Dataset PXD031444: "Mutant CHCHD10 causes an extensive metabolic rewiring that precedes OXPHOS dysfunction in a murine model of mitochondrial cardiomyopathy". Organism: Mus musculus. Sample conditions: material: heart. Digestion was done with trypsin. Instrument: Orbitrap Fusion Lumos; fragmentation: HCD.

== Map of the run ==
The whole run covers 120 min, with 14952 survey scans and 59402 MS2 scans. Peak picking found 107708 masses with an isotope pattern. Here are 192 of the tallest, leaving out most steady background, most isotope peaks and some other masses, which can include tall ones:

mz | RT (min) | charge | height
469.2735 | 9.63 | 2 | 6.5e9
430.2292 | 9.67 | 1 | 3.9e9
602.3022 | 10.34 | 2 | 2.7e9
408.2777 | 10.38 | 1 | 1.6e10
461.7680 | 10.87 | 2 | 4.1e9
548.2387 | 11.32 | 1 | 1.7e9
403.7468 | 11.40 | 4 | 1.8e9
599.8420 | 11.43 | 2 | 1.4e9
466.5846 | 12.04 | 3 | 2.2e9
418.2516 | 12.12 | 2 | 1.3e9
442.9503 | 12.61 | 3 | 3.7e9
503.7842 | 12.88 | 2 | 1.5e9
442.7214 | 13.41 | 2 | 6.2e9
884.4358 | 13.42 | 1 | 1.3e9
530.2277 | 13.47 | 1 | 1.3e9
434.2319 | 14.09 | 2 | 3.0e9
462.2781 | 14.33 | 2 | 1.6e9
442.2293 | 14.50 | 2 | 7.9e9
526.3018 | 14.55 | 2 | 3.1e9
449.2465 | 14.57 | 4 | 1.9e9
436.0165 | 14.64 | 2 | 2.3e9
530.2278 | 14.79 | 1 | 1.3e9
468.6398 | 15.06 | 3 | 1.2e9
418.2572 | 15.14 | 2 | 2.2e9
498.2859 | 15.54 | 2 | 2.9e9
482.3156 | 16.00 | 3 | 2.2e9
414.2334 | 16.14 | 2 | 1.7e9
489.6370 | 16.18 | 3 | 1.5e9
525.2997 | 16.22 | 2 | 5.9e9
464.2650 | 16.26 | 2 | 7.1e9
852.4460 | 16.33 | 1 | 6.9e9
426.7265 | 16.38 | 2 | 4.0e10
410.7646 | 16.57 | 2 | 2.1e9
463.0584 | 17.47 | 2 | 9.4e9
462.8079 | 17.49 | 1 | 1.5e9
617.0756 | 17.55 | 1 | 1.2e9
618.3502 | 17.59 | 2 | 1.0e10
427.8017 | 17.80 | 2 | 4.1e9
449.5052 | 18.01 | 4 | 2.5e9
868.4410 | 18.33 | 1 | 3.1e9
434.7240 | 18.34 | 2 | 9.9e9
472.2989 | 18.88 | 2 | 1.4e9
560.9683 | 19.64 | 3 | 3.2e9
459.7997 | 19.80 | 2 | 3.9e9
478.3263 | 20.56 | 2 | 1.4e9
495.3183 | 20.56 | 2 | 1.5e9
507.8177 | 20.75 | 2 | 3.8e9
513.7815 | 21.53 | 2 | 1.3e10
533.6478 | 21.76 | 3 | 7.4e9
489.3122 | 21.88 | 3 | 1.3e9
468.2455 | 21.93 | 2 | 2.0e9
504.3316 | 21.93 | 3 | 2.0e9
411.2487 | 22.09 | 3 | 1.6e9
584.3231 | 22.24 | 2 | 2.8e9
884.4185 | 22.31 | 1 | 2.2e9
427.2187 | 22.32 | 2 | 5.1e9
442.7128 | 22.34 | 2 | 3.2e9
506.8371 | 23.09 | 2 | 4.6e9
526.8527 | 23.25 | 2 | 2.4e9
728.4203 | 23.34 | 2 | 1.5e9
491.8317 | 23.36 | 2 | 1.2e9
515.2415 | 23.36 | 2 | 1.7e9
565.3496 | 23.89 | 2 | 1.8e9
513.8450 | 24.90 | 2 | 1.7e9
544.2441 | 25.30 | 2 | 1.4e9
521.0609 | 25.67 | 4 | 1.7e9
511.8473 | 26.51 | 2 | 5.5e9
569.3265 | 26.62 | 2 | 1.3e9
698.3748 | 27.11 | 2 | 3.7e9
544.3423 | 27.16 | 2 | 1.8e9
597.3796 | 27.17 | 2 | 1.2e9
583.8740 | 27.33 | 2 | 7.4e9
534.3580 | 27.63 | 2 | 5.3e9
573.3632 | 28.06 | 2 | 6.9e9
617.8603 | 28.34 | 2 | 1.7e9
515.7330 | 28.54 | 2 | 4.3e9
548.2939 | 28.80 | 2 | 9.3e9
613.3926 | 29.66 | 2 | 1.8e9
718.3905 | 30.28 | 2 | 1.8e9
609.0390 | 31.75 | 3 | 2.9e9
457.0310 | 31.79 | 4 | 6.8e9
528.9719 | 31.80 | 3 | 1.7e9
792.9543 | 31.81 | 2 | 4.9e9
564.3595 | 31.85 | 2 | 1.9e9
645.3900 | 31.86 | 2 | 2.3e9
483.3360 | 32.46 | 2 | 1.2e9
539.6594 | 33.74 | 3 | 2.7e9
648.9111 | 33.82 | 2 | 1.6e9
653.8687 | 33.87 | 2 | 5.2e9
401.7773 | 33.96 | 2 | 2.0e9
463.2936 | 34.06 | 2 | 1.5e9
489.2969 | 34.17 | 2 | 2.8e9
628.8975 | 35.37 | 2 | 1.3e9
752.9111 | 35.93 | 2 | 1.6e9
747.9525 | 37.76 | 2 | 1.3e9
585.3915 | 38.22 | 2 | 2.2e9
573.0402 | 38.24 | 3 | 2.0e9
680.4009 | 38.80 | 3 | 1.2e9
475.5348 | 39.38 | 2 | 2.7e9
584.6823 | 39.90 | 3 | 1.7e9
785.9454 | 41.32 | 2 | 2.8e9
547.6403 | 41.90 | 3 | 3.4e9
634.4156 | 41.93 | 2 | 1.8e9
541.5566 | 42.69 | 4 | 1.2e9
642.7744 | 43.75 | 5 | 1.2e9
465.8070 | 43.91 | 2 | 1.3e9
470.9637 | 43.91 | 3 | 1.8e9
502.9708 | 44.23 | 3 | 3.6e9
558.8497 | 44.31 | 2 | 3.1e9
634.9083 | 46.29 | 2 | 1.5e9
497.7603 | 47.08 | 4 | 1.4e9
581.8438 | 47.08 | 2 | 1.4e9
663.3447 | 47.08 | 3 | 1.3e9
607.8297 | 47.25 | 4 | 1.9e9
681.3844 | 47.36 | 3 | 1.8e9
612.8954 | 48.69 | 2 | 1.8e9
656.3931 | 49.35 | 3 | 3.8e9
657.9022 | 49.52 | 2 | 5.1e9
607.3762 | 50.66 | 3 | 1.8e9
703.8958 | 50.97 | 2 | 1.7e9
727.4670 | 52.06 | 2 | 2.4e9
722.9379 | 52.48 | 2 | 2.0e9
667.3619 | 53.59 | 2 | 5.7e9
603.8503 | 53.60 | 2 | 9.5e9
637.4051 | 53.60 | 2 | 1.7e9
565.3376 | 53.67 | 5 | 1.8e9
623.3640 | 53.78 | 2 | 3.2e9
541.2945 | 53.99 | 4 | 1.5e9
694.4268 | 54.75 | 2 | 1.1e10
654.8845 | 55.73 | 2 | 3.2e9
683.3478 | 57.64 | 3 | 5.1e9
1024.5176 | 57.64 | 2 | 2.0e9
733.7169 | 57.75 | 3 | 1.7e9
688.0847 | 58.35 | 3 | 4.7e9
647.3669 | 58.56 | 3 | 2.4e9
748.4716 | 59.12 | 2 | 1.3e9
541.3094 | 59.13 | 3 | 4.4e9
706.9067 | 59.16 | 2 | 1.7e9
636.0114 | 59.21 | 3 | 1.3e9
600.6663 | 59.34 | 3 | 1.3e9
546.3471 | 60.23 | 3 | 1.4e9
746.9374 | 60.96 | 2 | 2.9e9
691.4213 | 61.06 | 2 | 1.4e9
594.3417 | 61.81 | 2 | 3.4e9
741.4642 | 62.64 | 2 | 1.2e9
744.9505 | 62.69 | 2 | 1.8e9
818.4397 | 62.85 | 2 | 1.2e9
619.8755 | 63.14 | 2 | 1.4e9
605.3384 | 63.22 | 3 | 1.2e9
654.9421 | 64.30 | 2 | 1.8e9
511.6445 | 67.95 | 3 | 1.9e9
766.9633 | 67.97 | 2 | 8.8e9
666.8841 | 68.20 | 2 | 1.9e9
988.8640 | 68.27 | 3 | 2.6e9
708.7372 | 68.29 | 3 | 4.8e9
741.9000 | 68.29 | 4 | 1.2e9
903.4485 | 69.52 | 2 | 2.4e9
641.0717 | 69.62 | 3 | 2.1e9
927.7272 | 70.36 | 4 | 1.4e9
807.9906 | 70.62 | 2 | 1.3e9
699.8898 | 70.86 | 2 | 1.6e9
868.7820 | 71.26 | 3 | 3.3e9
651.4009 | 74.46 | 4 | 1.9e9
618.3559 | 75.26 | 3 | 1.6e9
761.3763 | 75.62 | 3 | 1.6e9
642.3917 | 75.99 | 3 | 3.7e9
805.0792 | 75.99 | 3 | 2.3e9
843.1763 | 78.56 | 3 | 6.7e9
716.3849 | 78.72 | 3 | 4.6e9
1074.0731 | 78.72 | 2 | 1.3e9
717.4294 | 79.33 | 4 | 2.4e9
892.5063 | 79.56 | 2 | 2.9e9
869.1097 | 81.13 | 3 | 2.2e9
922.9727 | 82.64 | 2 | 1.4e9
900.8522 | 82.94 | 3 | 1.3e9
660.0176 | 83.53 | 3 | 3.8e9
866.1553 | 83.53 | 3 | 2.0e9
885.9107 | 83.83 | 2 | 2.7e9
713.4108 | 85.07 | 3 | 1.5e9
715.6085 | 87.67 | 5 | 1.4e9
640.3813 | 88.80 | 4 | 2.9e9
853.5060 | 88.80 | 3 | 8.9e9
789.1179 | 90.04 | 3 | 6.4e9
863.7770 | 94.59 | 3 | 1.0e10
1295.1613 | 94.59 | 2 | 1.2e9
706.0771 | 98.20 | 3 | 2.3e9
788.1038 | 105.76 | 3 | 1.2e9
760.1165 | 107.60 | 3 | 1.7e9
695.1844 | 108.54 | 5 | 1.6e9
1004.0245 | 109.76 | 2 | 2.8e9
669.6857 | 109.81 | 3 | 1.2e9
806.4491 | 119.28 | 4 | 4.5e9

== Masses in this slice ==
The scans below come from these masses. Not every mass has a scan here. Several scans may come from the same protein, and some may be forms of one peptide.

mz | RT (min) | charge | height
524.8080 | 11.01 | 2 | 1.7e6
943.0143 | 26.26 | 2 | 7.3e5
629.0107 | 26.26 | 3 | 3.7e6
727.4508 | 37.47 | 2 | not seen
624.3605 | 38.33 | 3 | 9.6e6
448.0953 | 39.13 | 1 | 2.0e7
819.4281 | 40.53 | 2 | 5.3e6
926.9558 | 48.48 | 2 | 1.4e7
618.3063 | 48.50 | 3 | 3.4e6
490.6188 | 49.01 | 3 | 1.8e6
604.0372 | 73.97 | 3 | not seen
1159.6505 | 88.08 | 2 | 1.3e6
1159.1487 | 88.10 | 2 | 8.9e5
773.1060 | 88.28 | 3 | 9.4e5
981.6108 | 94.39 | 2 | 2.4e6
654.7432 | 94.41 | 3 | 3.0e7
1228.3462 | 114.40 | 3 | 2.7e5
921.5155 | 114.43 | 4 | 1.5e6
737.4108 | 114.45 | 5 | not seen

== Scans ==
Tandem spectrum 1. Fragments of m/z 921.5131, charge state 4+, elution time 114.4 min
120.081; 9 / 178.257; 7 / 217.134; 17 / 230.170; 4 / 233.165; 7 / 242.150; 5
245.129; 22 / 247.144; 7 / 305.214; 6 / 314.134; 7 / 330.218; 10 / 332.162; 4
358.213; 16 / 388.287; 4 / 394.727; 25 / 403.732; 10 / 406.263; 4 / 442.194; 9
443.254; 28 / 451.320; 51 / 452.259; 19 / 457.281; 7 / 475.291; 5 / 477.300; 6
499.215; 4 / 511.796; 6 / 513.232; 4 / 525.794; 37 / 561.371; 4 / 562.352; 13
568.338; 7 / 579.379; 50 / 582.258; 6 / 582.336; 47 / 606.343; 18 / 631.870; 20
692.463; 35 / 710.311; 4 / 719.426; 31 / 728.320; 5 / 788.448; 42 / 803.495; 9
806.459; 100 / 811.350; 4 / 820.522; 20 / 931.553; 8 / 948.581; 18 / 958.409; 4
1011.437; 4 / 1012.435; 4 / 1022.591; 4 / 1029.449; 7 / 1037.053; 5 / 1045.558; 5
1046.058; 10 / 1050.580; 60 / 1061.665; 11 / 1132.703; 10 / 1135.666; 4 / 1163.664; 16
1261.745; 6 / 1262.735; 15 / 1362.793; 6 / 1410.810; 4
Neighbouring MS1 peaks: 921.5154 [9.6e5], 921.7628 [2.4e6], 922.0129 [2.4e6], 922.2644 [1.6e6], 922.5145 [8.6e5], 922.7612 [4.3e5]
Fragment assignments: 451.32 y1 +K[+304.2071]; 579.38 y2 +Q; 692.46 y3 +L; 820.52 y4 +Q; 948.58 y5 +Q; 1061.67 y6 +L; 1132.70 y7 +A; 1261.75 y8 +E; 1362.79 y9 +T; 1045.56 y16++; 406.26 b1 +[+304.2071]-T; 477.30 b2 +A; 606.34 b3 +E; 719.43 b4 +L; 806.46 b5 +S; 1050.58 b7 +PF; 1163.66 b8 +I; 1262.74 b9 +V; 561.37 y2-H2O; 562.35 y2-NH3; 803.50 y4-NH3; 931.55 y5-NH3; 1037.05 y16-NH3++; 788.45 b5-H2O; 1022.59 a7; 1135.67 a8; 217.13 int. PF-CO; 242.15 int. LQ; 245.13 int. PF; 247.14 int. VF; 314.13 int. PTD; 332.16 int. SPF; 358.21 int. PFI; 442.19 int. PTDQ; 457.28 int. PFIV; 499.22 int. PTDQG; 120.08 imm(F); 305.21 intact tag; 1046.06 y16++ iso1
Candidate sequences: {"[+304.2071]-TAELSPFIVFIAPTDQGTQTEALQQLQK[+304.2071]": "99%"}
From: 55 kDa erythrocyte membrane protein (Mpp1, P70290)

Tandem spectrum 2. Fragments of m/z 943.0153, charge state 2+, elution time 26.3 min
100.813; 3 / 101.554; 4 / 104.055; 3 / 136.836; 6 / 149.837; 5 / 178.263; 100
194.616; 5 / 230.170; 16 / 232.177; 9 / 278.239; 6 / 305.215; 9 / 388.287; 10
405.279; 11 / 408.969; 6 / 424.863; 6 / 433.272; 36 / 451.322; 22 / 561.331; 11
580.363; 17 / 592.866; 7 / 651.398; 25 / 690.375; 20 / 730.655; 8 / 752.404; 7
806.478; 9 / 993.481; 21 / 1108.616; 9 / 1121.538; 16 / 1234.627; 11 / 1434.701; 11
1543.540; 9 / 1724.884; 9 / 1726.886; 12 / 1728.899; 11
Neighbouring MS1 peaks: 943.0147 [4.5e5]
Fragment assignments: 451.32 y1 +K[+304.2071]; 580.36 y2 +E; 651.40 y3 +A; 1108.62 y7; 433.27 b1 +[+304.2071]-Q; 561.33 b2 +Q; 690.38 b3 +E; 993.48 b6 +SSE; 1121.54 b7 +Q; 1234.63 b8 +L; 1434.70 b10 +AE; 405.28 a1; 305.22 intact tag
Candidate sequences: {"[+304.2071]-QQESSEQLAEK[+304.2071]": "99%"}
From: Supervillin (Svil, Q8K4L3)

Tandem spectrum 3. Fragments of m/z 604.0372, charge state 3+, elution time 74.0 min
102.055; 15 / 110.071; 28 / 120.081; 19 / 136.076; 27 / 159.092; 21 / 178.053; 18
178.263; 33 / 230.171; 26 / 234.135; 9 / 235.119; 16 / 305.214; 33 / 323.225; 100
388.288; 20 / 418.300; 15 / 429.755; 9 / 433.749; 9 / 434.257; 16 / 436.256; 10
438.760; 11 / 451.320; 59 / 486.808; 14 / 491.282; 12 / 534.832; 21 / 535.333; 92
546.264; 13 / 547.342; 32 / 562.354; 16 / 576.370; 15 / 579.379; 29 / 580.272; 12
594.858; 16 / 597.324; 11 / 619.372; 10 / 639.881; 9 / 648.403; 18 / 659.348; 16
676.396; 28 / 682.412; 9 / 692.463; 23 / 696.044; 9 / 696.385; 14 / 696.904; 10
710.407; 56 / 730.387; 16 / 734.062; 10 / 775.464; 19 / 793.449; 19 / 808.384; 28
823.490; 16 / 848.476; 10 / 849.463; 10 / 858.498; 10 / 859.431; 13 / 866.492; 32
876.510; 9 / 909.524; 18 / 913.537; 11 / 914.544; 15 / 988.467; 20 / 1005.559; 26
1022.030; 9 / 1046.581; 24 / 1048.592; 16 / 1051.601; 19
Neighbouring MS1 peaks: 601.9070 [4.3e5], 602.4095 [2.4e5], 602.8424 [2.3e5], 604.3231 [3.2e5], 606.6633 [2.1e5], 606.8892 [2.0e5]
Fragment assignments: 451.32 y1 +K[+304.2071]; 579.38 y2 +Q; 692.46 y3 +L; 696.90 y10++; 418.30 b1 +[+304.2071]-L; 619.37 b3 +SN; 676.40 b4 +G; 775.46 b5 +V; 876.51 b6 +T; 1005.56 b7 +E; 562.35 y2-NH3; 858.50 b6-H2O; 648.40 a4; 102.06 imm(E); 305.21 intact tag
Candidate sequences: {"[+304.2071]-LSNGVTEILQK[+304.2071]": "99%"}
From: Vacuolar protein sorting-associated protein 41 homolog (Vps41, Q5KU39)
Another precursor seems to contribute: [+304.2071]-ELYIEEALQNER, 3+, precursor 604.32. Ions: 546.26 y4; 547.34 b2; 659.35 y5; 710.41 b3; 730.39 y6; 823.49 b4; 859.43 y7; 988.47 y8

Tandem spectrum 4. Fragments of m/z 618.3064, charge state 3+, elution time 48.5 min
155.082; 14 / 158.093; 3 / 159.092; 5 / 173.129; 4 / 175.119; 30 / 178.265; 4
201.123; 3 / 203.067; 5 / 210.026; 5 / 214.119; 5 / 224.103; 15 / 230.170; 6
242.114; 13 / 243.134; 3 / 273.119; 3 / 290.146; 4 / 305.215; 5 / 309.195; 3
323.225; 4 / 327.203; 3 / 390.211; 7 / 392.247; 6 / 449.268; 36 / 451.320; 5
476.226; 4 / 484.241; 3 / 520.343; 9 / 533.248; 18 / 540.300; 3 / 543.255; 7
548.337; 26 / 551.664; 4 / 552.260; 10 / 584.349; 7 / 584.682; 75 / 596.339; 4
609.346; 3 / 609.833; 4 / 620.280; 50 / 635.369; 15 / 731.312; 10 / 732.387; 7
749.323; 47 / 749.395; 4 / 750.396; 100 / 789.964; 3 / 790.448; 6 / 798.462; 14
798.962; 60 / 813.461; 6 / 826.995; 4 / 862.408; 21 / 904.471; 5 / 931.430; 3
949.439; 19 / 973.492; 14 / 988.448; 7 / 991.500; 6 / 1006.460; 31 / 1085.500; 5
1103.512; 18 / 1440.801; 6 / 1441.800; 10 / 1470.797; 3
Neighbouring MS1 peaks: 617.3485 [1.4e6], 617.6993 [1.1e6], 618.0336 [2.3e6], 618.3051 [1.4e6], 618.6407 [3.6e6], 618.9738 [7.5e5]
Fragment assignments: 175.12 y1 +R; 290.15 y2 +D; 476.23 y3 +W; 533.25 y4 +G; 620.28 y5 +S; 749.32 y6 +E; 862.41 y7 +L; 949.44 y8 +S; 1006.46 y9 +G; 1103.51 y10 +P; 552.26 y10++; 392.25 b1 +[+304.2071]-S; 449.27 b2 +G; 548.34 b3 +V; 635.37 b4 +S; 750.40 b5 +D; 904.47 b7 +PG; 991.50 b8 +S; 158.09 y1-NH3; 273.12 y2-NH3; 731.31 y6-H2O; 931.43 y8-H2O; 988.45 y9-H2O; 1085.50 y10-H2O; 543.26 y10-H2O++; 732.39 b5-H2O; 973.49 b8-H2O; 520.34 a3; 155.08 int. PG; 173.13 int. SL-CO; 201.12 int. SL; 203.07 int. SD; 224.10 int. PGS-H2O; 242.11 int. PGS; 243.13 int. LE; 484.24 int. PGSLE; 159.09 imm(W); 305.22 intact tag
Candidate sequences: {"[+304.2071]-SGVSDPGSLESGWDR": "99%"}
From: Complex I assembly factor TIMMDC1, mitochondrial (Timmdc1, Q8BUY5)

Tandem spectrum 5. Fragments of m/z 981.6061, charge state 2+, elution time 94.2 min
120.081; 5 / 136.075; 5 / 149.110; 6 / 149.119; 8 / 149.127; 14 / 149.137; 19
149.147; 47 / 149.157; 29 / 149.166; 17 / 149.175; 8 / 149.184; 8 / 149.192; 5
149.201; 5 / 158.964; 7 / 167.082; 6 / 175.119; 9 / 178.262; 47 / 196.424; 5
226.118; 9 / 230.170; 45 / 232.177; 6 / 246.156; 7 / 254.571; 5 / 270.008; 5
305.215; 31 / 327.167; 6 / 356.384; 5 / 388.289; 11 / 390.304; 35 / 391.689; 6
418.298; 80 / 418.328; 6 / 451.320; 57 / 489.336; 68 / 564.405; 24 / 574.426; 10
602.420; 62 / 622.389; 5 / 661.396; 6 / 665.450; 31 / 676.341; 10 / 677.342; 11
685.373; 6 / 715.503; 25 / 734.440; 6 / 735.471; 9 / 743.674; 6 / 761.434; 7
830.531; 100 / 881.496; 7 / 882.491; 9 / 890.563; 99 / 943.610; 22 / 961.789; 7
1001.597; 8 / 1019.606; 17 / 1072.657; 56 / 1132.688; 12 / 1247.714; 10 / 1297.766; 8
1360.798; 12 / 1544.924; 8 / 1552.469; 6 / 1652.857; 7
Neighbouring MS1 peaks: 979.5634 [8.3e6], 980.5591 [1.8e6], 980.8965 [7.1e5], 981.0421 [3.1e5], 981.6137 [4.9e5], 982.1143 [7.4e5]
Fragment assignments: 451.32 y1 +K[+304.2071]; 564.41 y2 +L; 665.45 y3 +T; 890.56 y5 +PQ; 1019.61 y6 +E; 1132.69 y7 +I; 1247.71 y8 +D; 1360.80 y9 +L; 1544.92 y11 +AI; 418.30 b1 +[+304.2071]-I; 489.34 b2 +A; 602.42 b3 +I; 715.50 b4 +L; 830.53 b5 +D; 943.61 b6 +I; 1072.66 b7 +E; 1297.77 b9 +PQ; 1001.60 y6-H2O; 390.30 a1; 574.43 a3; 226.12 int. PQ; 327.17 int. PQT; 305.22 intact tag
Candidate sequences: {"[+304.2071]-IAILDIEPQTLK[+304.2071]": "90%"}
From: 55 kDa erythrocyte membrane protein (Mpp1, P70290)

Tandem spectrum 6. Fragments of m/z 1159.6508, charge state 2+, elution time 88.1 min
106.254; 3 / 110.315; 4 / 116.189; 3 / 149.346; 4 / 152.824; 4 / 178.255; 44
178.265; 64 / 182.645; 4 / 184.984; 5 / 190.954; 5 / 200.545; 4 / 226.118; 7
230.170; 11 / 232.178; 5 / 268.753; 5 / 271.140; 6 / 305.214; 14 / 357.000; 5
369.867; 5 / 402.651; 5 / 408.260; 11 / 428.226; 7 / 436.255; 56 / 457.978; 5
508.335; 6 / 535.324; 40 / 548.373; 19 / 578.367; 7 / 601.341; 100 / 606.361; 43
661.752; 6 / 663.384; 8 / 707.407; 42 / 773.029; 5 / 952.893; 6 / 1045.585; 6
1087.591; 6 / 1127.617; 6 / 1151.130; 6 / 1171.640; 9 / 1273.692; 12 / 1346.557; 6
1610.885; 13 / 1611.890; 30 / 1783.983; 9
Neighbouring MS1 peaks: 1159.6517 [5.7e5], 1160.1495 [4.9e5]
Fragment assignments: 601.34 y6; 1171.64 y12; 1610.89 y16; 436.26 b1 +[+304.2071]-M; 535.32 b2 +V; 606.36 b3 +A; 707.41 b4 +T; 428.23 y4-NH3; 408.26 a1; 578.37 a3; 226.12 int. PQ; 271.14 int. GVN; 305.21 intact tag; 1611.89 y16 iso1
Candidate sequences: {"[+304.2071]-MVATPQITAGTILDGVNVGR via the M+1 peak": "90%"}
From: Supervillin (Svil, Q8K4L3)

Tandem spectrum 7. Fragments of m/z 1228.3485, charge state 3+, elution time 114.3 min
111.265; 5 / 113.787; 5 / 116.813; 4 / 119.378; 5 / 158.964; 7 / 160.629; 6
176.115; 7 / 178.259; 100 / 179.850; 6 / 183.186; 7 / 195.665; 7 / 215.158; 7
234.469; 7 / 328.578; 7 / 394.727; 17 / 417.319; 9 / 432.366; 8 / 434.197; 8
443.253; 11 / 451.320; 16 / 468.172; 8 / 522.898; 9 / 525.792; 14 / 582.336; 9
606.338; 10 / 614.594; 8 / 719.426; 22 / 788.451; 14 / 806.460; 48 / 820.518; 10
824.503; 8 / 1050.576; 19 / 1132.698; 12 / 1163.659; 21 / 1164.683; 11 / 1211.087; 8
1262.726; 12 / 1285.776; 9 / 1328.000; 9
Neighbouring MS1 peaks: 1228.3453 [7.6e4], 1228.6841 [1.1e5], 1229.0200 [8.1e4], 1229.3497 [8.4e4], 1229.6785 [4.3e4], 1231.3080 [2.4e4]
Same neutral mass as scan 1, in a different charge state and at about the same time. The peaks in common include that scan's b4, b5, b7, b8, b9, y1, y4 and y7.
Fragment assignments: 451.32 y1 +K[+304.2071]; 820.52 y4 +QLQ; 1132.70 y7 +ALQ; 606.34 b3 +[+304.2071]-TAE; 719.43 b4 +L; 806.46 b5 +S; 1050.58 b7 +PF; 1163.66 b8 +I; 1262.73 b9 +V; 788.45 b5-H2O
Candidate sequences: {"[+304.2071]-TAELSPFIVFIAPTDQGTQTEALQQLQK[+304.2071]": "90%"}
From: 55 kDa erythrocyte membrane protein (Mpp1, P70290)

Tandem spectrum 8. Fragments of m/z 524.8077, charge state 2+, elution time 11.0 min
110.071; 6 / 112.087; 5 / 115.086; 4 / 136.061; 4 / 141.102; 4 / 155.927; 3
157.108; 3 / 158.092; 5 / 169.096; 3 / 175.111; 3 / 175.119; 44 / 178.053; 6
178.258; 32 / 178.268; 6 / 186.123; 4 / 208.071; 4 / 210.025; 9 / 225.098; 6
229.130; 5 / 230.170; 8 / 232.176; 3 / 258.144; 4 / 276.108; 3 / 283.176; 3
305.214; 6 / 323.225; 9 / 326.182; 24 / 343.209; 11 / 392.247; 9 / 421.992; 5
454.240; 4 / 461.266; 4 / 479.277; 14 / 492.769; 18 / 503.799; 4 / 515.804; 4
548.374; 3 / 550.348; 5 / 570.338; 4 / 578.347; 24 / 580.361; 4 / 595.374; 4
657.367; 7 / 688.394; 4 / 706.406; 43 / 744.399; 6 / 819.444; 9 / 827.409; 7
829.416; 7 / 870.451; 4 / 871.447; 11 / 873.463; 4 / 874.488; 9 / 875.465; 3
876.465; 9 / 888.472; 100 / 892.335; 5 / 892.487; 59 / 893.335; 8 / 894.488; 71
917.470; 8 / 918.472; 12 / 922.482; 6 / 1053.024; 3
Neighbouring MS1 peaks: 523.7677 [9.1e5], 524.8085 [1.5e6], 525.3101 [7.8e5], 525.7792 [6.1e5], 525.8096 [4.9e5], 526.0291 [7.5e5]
Fragment assignments: 175.12 y1 +R; 343.21 y3 +PA; 570.34 y5 +VQ; 657.37 y6 +S; 392.25 b1 +[+304.2071]-S; 479.28 b2 +S; 578.35 b3 +V; 706.41 b4 +Q; 874.49 b6 +PA; 157.11 y1-H2O; 158.09 y1-NH3; 229.13 y2-NH3; 326.18 y3-NH3; 454.24 y4-NH3; 461.27 b2-H2O; 688.39 b4-H2O; 550.35 a3; 515.80 precursor-H2O++; 112.09 imm(R-NH3); 305.21 intact tag
Candidate sequences: {"[+304.2071]-SSVQPAR": "98%"}
From: Supervillin (Svil, Q8K4L3)

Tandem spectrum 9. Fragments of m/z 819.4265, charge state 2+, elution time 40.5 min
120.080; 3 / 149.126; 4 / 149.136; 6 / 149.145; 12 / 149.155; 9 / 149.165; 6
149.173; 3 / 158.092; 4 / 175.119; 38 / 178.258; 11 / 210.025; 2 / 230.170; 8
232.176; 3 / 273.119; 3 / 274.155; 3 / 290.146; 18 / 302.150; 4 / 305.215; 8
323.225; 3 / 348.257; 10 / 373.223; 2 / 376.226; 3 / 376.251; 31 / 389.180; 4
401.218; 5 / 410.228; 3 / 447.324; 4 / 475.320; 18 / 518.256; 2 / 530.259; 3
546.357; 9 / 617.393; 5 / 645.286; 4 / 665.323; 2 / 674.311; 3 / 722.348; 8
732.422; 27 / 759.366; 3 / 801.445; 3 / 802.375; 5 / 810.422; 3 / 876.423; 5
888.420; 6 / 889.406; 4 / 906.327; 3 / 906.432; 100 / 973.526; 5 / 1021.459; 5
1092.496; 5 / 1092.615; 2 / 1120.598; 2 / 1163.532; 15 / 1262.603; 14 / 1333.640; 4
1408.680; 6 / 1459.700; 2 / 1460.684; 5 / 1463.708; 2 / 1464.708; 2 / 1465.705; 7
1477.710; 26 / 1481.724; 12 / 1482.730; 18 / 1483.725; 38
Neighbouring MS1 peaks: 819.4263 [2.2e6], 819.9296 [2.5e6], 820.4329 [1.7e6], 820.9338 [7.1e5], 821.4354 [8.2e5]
Fragment assignments: 175.12 y1 +R; 290.15 y2 +D; 518.26 y4 +VE; 665.32 y5 +F; 722.35 y6 +G; 906.43 y8 +SP; 1021.46 y9 +D; 1092.50 y10 +A; 1163.53 y11 +A; 1262.60 y12 +V; 376.25 b1 +[+304.2071]-A; 475.32 b2 +V; 546.36 b3 +A; 617.39 b4 +A; 732.42 b5 +D; 973.53 b8 +SPG; 1120.60 b9 +F; 158.09 y1-NH3; 273.12 y2-NH3; 802.38 y7-NH3; 888.42 y8-H2O; 889.41 y8-NH3; 801.45 b6-H2O; 348.26 a1; 447.32 a2; 810.42 precursor-H2O++; 302.15 int. PGF; 389.18 int. SPGF; 401.22 int. PGFV; 530.26 int. PGFVE; 645.29 int. PGFVED; 120.08 imm(F); 305.22 intact tag
Candidate sequences: {"[+304.2071]-AVAADSPGFVEDR": "99%"}
From: Complex I assembly factor TIMMDC1, mitochondrial (Timmdc1, Q8BUY5)

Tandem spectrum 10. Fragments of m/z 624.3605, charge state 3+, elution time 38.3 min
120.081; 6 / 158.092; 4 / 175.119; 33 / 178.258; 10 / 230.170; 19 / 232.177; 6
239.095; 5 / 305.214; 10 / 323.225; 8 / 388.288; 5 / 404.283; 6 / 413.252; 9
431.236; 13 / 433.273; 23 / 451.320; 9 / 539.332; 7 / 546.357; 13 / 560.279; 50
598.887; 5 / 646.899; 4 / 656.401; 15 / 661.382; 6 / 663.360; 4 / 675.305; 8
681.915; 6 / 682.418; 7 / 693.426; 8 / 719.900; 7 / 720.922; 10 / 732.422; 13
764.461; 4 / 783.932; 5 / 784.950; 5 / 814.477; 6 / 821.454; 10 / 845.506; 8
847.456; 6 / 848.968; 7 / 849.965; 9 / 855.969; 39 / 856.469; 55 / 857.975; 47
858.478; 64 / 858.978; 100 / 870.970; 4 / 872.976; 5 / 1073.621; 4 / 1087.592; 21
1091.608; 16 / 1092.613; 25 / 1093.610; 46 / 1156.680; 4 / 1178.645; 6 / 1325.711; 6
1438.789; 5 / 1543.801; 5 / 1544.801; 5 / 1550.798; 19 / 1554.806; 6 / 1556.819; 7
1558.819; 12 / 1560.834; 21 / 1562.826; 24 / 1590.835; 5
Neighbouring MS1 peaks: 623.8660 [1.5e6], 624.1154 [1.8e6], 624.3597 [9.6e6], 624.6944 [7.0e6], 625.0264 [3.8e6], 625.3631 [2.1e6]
Fragment assignments: 175.12 y1 +R; 431.24 y3 +QQ; 560.28 y4 +E; 675.31 y5 +D; 1178.65 y7 +AK[+304.2071]; 1325.71 y8 +F; 663.36 y8++; 1438.79 y9 +L; 719.90 y9++; 433.27 b1 +[+304.2071]-Q; 546.36 b2 +L; 693.43 b3 +F; 764.46 b4 +A; 598.89 b5++ +K[+304.2071]; 656.40 b6++ +D; 720.92 b7++ +E; 784.95 b8++ +Q; 158.09 y1-NH3; 120.08 imm(F); 305.21 intact tag
Candidate sequences: {"[+304.2071]-QLFAK[+304.2071]DEQQR": "99%"}
From: Complex I assembly factor TIMMDC1, mitochondrial (Timmdc1, Q8BUY5)
Another precursor seems to contribute: [+304.2071]-ENIAIVER, 2+, precursor 624.37. Ions: 661.38 b3; 732.42 b4; 814.48 y7; 845.51 b5; 1073.62 b7

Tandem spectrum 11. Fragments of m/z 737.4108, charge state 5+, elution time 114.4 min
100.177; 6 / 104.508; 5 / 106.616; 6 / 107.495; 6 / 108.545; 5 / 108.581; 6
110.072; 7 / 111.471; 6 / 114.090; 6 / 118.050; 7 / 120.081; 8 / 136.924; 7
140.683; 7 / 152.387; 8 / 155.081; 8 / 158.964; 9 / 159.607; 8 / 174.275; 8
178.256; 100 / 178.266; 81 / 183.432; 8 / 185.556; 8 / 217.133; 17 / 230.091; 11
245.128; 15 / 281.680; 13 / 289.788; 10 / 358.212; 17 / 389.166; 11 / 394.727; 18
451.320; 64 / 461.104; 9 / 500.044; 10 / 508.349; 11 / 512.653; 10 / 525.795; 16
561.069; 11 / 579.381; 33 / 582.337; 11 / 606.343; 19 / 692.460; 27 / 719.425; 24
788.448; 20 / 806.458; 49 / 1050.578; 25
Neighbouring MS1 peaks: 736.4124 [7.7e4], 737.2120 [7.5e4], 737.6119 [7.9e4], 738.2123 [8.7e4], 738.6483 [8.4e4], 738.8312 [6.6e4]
Same neutral mass as scan 1, in a different charge state and at about the same time. Recurring here: scan 1's b3, b4, b5, b7, y1, y2 and y3.
Fragment assignments: 451.32 y1 +K[+304.2071]; 579.38 y2 +Q; 692.46 y3 +L; 606.34 b3 +[+304.2071]-TAE; 719.43 b4 +L; 806.46 b5 +S; 1050.58 b7 +PF; 281.68 y2-NH3++; 788.45 b5-H2O; 358.21 int. PFI; 120.08 imm(F)
Candidate sequences: {"[+304.2071]-TAELSPFIVFIAPTDQGTQTEALQQLQK[+304.2071]": "90%"}
From: 55 kDa erythrocyte membrane protein (Mpp1, P70290)

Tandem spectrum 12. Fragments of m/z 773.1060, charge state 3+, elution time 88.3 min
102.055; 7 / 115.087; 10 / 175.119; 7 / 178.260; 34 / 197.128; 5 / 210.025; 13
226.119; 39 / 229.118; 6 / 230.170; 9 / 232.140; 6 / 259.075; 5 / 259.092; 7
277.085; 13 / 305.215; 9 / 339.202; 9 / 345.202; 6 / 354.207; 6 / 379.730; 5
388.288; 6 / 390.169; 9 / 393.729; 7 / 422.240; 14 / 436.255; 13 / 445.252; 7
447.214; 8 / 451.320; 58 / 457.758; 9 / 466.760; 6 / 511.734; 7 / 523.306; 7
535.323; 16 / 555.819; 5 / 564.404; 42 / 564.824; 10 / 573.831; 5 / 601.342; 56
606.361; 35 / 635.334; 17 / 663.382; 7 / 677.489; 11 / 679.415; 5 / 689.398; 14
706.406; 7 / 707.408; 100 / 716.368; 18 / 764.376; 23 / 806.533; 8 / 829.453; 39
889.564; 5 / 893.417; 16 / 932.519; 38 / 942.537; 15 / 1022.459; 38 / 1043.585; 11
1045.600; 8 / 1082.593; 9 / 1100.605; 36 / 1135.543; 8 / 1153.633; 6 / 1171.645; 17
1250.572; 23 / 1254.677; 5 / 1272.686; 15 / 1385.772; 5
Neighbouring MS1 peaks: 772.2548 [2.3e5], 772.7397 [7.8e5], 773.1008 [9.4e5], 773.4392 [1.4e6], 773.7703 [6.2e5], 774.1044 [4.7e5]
Fragment assignments: 175.12 y1 +R; 232.14 y2 +G; 445.25 y4 +NV; 601.34 y6 +GV; 716.37 y7 +D; 829.45 y8 +L; 942.54 y9 +I; 1043.59 y10 +T; 1100.61 y11 +G; 1171.65 y12 +A; 1272.69 y13 +T; 1385.77 y14 +I; 436.26 b1 +[+304.2071]-M; 535.32 b2 +V; 606.36 b3 +A; 707.41 b4 +T; 932.52 b6 +PQ; 1045.60 b7 +I; 1082.59 y11-H2O; 1153.63 y12-H2O; 1254.68 y13-H2O; 689.40 b4-H2O; 679.42 a4; 226.12 int. PQ; 229.12 int. LD; 339.20 int. PQI; 305.22 intact tag
Candidate sequences: {"[+304.2071]-MVATPQITAGTILDGVNVGR": "90%"}
From: Supervillin (Svil, Q8K4L3)

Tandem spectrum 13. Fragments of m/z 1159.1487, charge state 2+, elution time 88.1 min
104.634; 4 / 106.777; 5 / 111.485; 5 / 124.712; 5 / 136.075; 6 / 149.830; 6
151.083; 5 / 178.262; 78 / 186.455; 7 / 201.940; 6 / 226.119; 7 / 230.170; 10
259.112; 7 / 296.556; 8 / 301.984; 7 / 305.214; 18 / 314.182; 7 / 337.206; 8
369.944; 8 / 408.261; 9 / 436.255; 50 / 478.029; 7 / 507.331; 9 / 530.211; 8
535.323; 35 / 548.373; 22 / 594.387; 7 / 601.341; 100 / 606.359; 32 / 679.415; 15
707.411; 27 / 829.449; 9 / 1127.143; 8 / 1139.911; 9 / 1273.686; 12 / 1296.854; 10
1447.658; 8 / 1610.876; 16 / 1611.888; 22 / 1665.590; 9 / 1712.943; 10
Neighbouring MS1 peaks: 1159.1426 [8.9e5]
The same neutral mass as scan 12, in a different charge state and at about the same time. Shared peaks include scan 12's b1, b2, b3, b4, y6 and y8.
Fragment assignments: 601.34 y6; 829.45 y8 +LD; 1610.88 y16; 436.26 b1 +[+304.2071]-M; 535.32 b2 +V; 606.36 b3 +A; 707.41 b4 +T; 314.18 y3-NH3; 408.26 a1; 507.33 a2; 679.42 a4; 226.12 int. PQ; 305.21 intact tag; 1611.89 y16 iso1
Candidate sequences: {"[+304.2071]-MVATPQITAGTILDGVNVGR": "90%"}
From: Supervillin (Svil, Q8K4L3)

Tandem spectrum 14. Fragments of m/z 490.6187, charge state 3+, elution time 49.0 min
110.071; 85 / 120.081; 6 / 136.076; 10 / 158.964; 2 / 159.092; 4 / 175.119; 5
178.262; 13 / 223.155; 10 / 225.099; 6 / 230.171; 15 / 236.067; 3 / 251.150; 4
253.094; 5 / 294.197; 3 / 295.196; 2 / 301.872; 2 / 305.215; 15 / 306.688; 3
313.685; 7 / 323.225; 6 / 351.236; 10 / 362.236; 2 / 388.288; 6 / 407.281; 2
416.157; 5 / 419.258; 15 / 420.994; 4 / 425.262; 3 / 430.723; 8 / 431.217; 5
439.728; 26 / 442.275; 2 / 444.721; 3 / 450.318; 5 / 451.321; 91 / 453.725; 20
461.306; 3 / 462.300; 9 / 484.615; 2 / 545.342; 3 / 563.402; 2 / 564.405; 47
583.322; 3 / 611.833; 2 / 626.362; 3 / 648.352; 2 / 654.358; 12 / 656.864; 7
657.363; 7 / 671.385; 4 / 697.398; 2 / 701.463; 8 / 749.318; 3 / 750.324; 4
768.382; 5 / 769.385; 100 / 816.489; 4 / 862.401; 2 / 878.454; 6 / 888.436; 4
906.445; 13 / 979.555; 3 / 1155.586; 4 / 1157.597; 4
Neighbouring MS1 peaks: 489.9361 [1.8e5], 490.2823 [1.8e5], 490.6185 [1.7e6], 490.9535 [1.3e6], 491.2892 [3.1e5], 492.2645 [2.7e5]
Fragment assignments: 451.32 y1 +K[+304.2071]; 564.41 y2 +L; 701.46 y3 +H; 351.24 y3++; 816.49 y4 +D; 654.36 b3 +[+304.2071]-AFM; 769.39 b4 +D; 906.45 b5 +H; 453.73 b5++; 888.44 b5-H2O; 444.72 b5-H2O++; 626.36 a3; 878.45 a5; 484.62 precursor-H2O+++; 223.16 int. HL-CO; 225.10 int. DH-CO; 251.15 int. HL; 253.09 int. DH; 110.07 imm(H); 120.08 imm(F); 305.22 intact tag
Candidate sequences: {"[+304.2071]-AFMDHLK[+304.2071]": "90%"}
From: SRC kinase signaling inhibitor 1 (Srcin1, Q9QWI6) (or a close relative)

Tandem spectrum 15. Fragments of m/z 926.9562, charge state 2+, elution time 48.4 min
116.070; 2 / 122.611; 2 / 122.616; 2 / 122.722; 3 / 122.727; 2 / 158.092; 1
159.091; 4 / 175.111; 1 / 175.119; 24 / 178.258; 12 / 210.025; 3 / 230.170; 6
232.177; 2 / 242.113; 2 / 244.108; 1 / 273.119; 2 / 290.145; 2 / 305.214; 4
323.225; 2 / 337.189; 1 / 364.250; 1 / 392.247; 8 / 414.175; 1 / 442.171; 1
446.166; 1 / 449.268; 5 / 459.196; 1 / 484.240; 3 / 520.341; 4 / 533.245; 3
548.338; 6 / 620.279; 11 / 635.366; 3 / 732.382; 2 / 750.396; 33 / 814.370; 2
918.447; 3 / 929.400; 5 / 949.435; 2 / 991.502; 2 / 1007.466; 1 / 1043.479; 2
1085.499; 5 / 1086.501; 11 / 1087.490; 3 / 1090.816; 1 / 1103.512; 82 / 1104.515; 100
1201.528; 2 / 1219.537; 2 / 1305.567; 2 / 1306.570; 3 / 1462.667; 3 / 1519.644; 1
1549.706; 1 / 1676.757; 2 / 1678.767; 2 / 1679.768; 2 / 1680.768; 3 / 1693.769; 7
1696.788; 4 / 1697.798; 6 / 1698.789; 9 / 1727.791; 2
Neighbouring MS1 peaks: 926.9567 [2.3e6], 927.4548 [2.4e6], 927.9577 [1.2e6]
Same neutral mass as scan 4, at another charge and at about the same time. The peaks in common include that scan's b5, b8, y1, y2, y4, y5, y8 and y10.
Fragment assignments: 175.12 y1 +R; 290.15 y2 +D; 533.25 y4 +GW; 620.28 y5 +S; 949.44 y8 +SLE; 1103.51 y10 +PG; 1305.57 y12 +SD; 392.25 b1 +[+304.2071]-S; 449.27 b2 +G; 548.34 b3 +V; 635.37 b4 +S; 750.40 b5 +D; 991.50 b8 +PGS; 158.09 y1-NH3; 273.12 y2-NH3; 459.20 y3-NH3; 1085.50 y10-H2O; 732.38 b5-H2O; 364.25 a1; 520.34 a3; 918.45 precursor-NH3++; 242.11 int. PGS; 244.11 int. GW; 446.17 int. SGWD; 484.24 int. PGSLE; 159.09 imm(W); 305.21 intact tag; 1104.52 y10 iso1
Candidate sequences: {"[+304.2071]-SGVSDPGSLESGWDR": "99%"}
From: Complex I assembly factor TIMMDC1, mitochondrial (Timmdc1, Q8BUY5)

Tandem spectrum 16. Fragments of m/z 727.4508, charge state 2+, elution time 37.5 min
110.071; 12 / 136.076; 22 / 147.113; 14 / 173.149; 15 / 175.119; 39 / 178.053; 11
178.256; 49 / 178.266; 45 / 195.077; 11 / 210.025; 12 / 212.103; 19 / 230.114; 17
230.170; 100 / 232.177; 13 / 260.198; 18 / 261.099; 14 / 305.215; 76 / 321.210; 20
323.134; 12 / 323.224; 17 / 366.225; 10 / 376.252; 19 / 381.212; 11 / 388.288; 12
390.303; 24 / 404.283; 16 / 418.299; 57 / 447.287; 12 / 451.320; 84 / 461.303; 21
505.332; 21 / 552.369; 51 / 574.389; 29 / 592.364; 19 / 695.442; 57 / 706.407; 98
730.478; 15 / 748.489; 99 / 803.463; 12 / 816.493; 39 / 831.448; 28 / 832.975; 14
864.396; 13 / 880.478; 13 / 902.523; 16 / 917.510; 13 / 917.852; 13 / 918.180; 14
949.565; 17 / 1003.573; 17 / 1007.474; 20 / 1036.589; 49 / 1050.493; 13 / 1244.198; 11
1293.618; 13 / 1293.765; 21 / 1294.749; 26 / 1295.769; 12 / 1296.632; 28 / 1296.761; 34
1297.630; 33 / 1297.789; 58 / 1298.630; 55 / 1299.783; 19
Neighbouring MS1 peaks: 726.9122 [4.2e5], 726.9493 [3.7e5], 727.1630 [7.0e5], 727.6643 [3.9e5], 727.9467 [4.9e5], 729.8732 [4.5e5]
Fragment assignments: 451.32 y1 +K[+304.2071]; 552.37 y2 +T; 748.49 y4 +PV; 949.57 y6 +SN; 1036.59 y7 +S; 418.30 b1 +[+304.2071]-I; 505.33 b2 +S; 592.36 b3 +S; 706.41 b4 +N; 803.46 b5 +P; 902.52 b6 +V; 1003.57 b7 +T; 730.48 y4-H2O; 390.30 a1; 305.22 intact tag
Candidate sequences: {"[+304.2071]-ISSNPVTK[+304.2071]": "99%"}
From: E3 ubiquitin-protein ligase RNF213 (Rnf213, E9Q555)

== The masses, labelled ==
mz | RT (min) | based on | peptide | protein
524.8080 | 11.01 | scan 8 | [+304.2071]-SSVQPAR | Svil
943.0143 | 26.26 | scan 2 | [+304.2071]-QQESSEQLAEK[+304.2071] | Svil
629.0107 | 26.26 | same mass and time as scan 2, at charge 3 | [+304.2071]-QQESSEQLAEK[+304.2071] | Svil
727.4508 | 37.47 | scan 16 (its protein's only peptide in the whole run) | [+304.2071]-ISSNPVTK[+304.2071] | Rnf213 (rests on one peptide)
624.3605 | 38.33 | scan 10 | [+304.2071]-QLFAK[+304.2071]DEQQR | Timmdc1
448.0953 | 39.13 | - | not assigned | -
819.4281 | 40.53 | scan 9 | [+304.2071]-AVAADSPGFVEDR | Timmdc1
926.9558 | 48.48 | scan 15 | [+304.2071]-SGVSDPGSLESGWDR | Timmdc1
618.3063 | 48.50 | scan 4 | [+304.2071]-SGVSDPGSLESGWDR | Timmdc1
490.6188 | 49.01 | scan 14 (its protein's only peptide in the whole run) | [+304.2071]-AFMDHLK[+304.2071] | Srcin1 (or a close relative) (rests on one peptide)
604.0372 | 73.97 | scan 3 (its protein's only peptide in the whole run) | [+304.2071]-LSNGVTEILQK[+304.2071] | Vps41 (rests on one peptide)
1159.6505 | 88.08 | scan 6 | [+304.2071]-MVATPQITAGTILDGVNVGR via the M+1 peak | Svil
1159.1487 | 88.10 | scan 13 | [+304.2071]-MVATPQITAGTILDGVNVGR | Svil
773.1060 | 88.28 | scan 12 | [+304.2071]-MVATPQITAGTILDGVNVGR | Svil
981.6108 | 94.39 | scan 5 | [+304.2071]-IAILDIEPQTLK[+304.2071] | Mpp1
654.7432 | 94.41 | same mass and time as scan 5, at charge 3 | [+304.2071]-IAILDIEPQTLK[+304.2071] | Mpp1
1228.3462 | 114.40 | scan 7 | [+304.2071]-TAELSPFIVFIAPTDQGTQTEALQQLQK[+304.2071] | Mpp1
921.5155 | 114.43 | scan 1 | [+304.2071]-TAELSPFIVFIAPTDQGTQTEALQQLQK[+304.2071] | Mpp1
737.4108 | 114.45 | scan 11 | [+304.2071]-TAELSPFIVFIAPTDQGTQTEALQQLQK[+304.2071] | Mpp1

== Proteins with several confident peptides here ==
- Scans 1, 5, 7 and 11: 2 peptides of 55 kDa erythrocyte membrane protein (Mpp1, P70290). These scans cover residues 375-386 and 390-417 of its 466 residues.
- Scans 2, 6, 8, 12 and 13: 3 peptides of Supervillin (Svil, Q8K4L3). These scans cover residues 734-740, 1042-1052 and 1671-1690 of its 2170 residues.
- Scans 4, 9, 10 and 15: 3 peptides of Complex I assembly factor TIMMDC1, mitochondrial (Timmdc1, Q8BUY5). These scans cover residues 27-39, 43-57 and 60-69 of its 285 residues.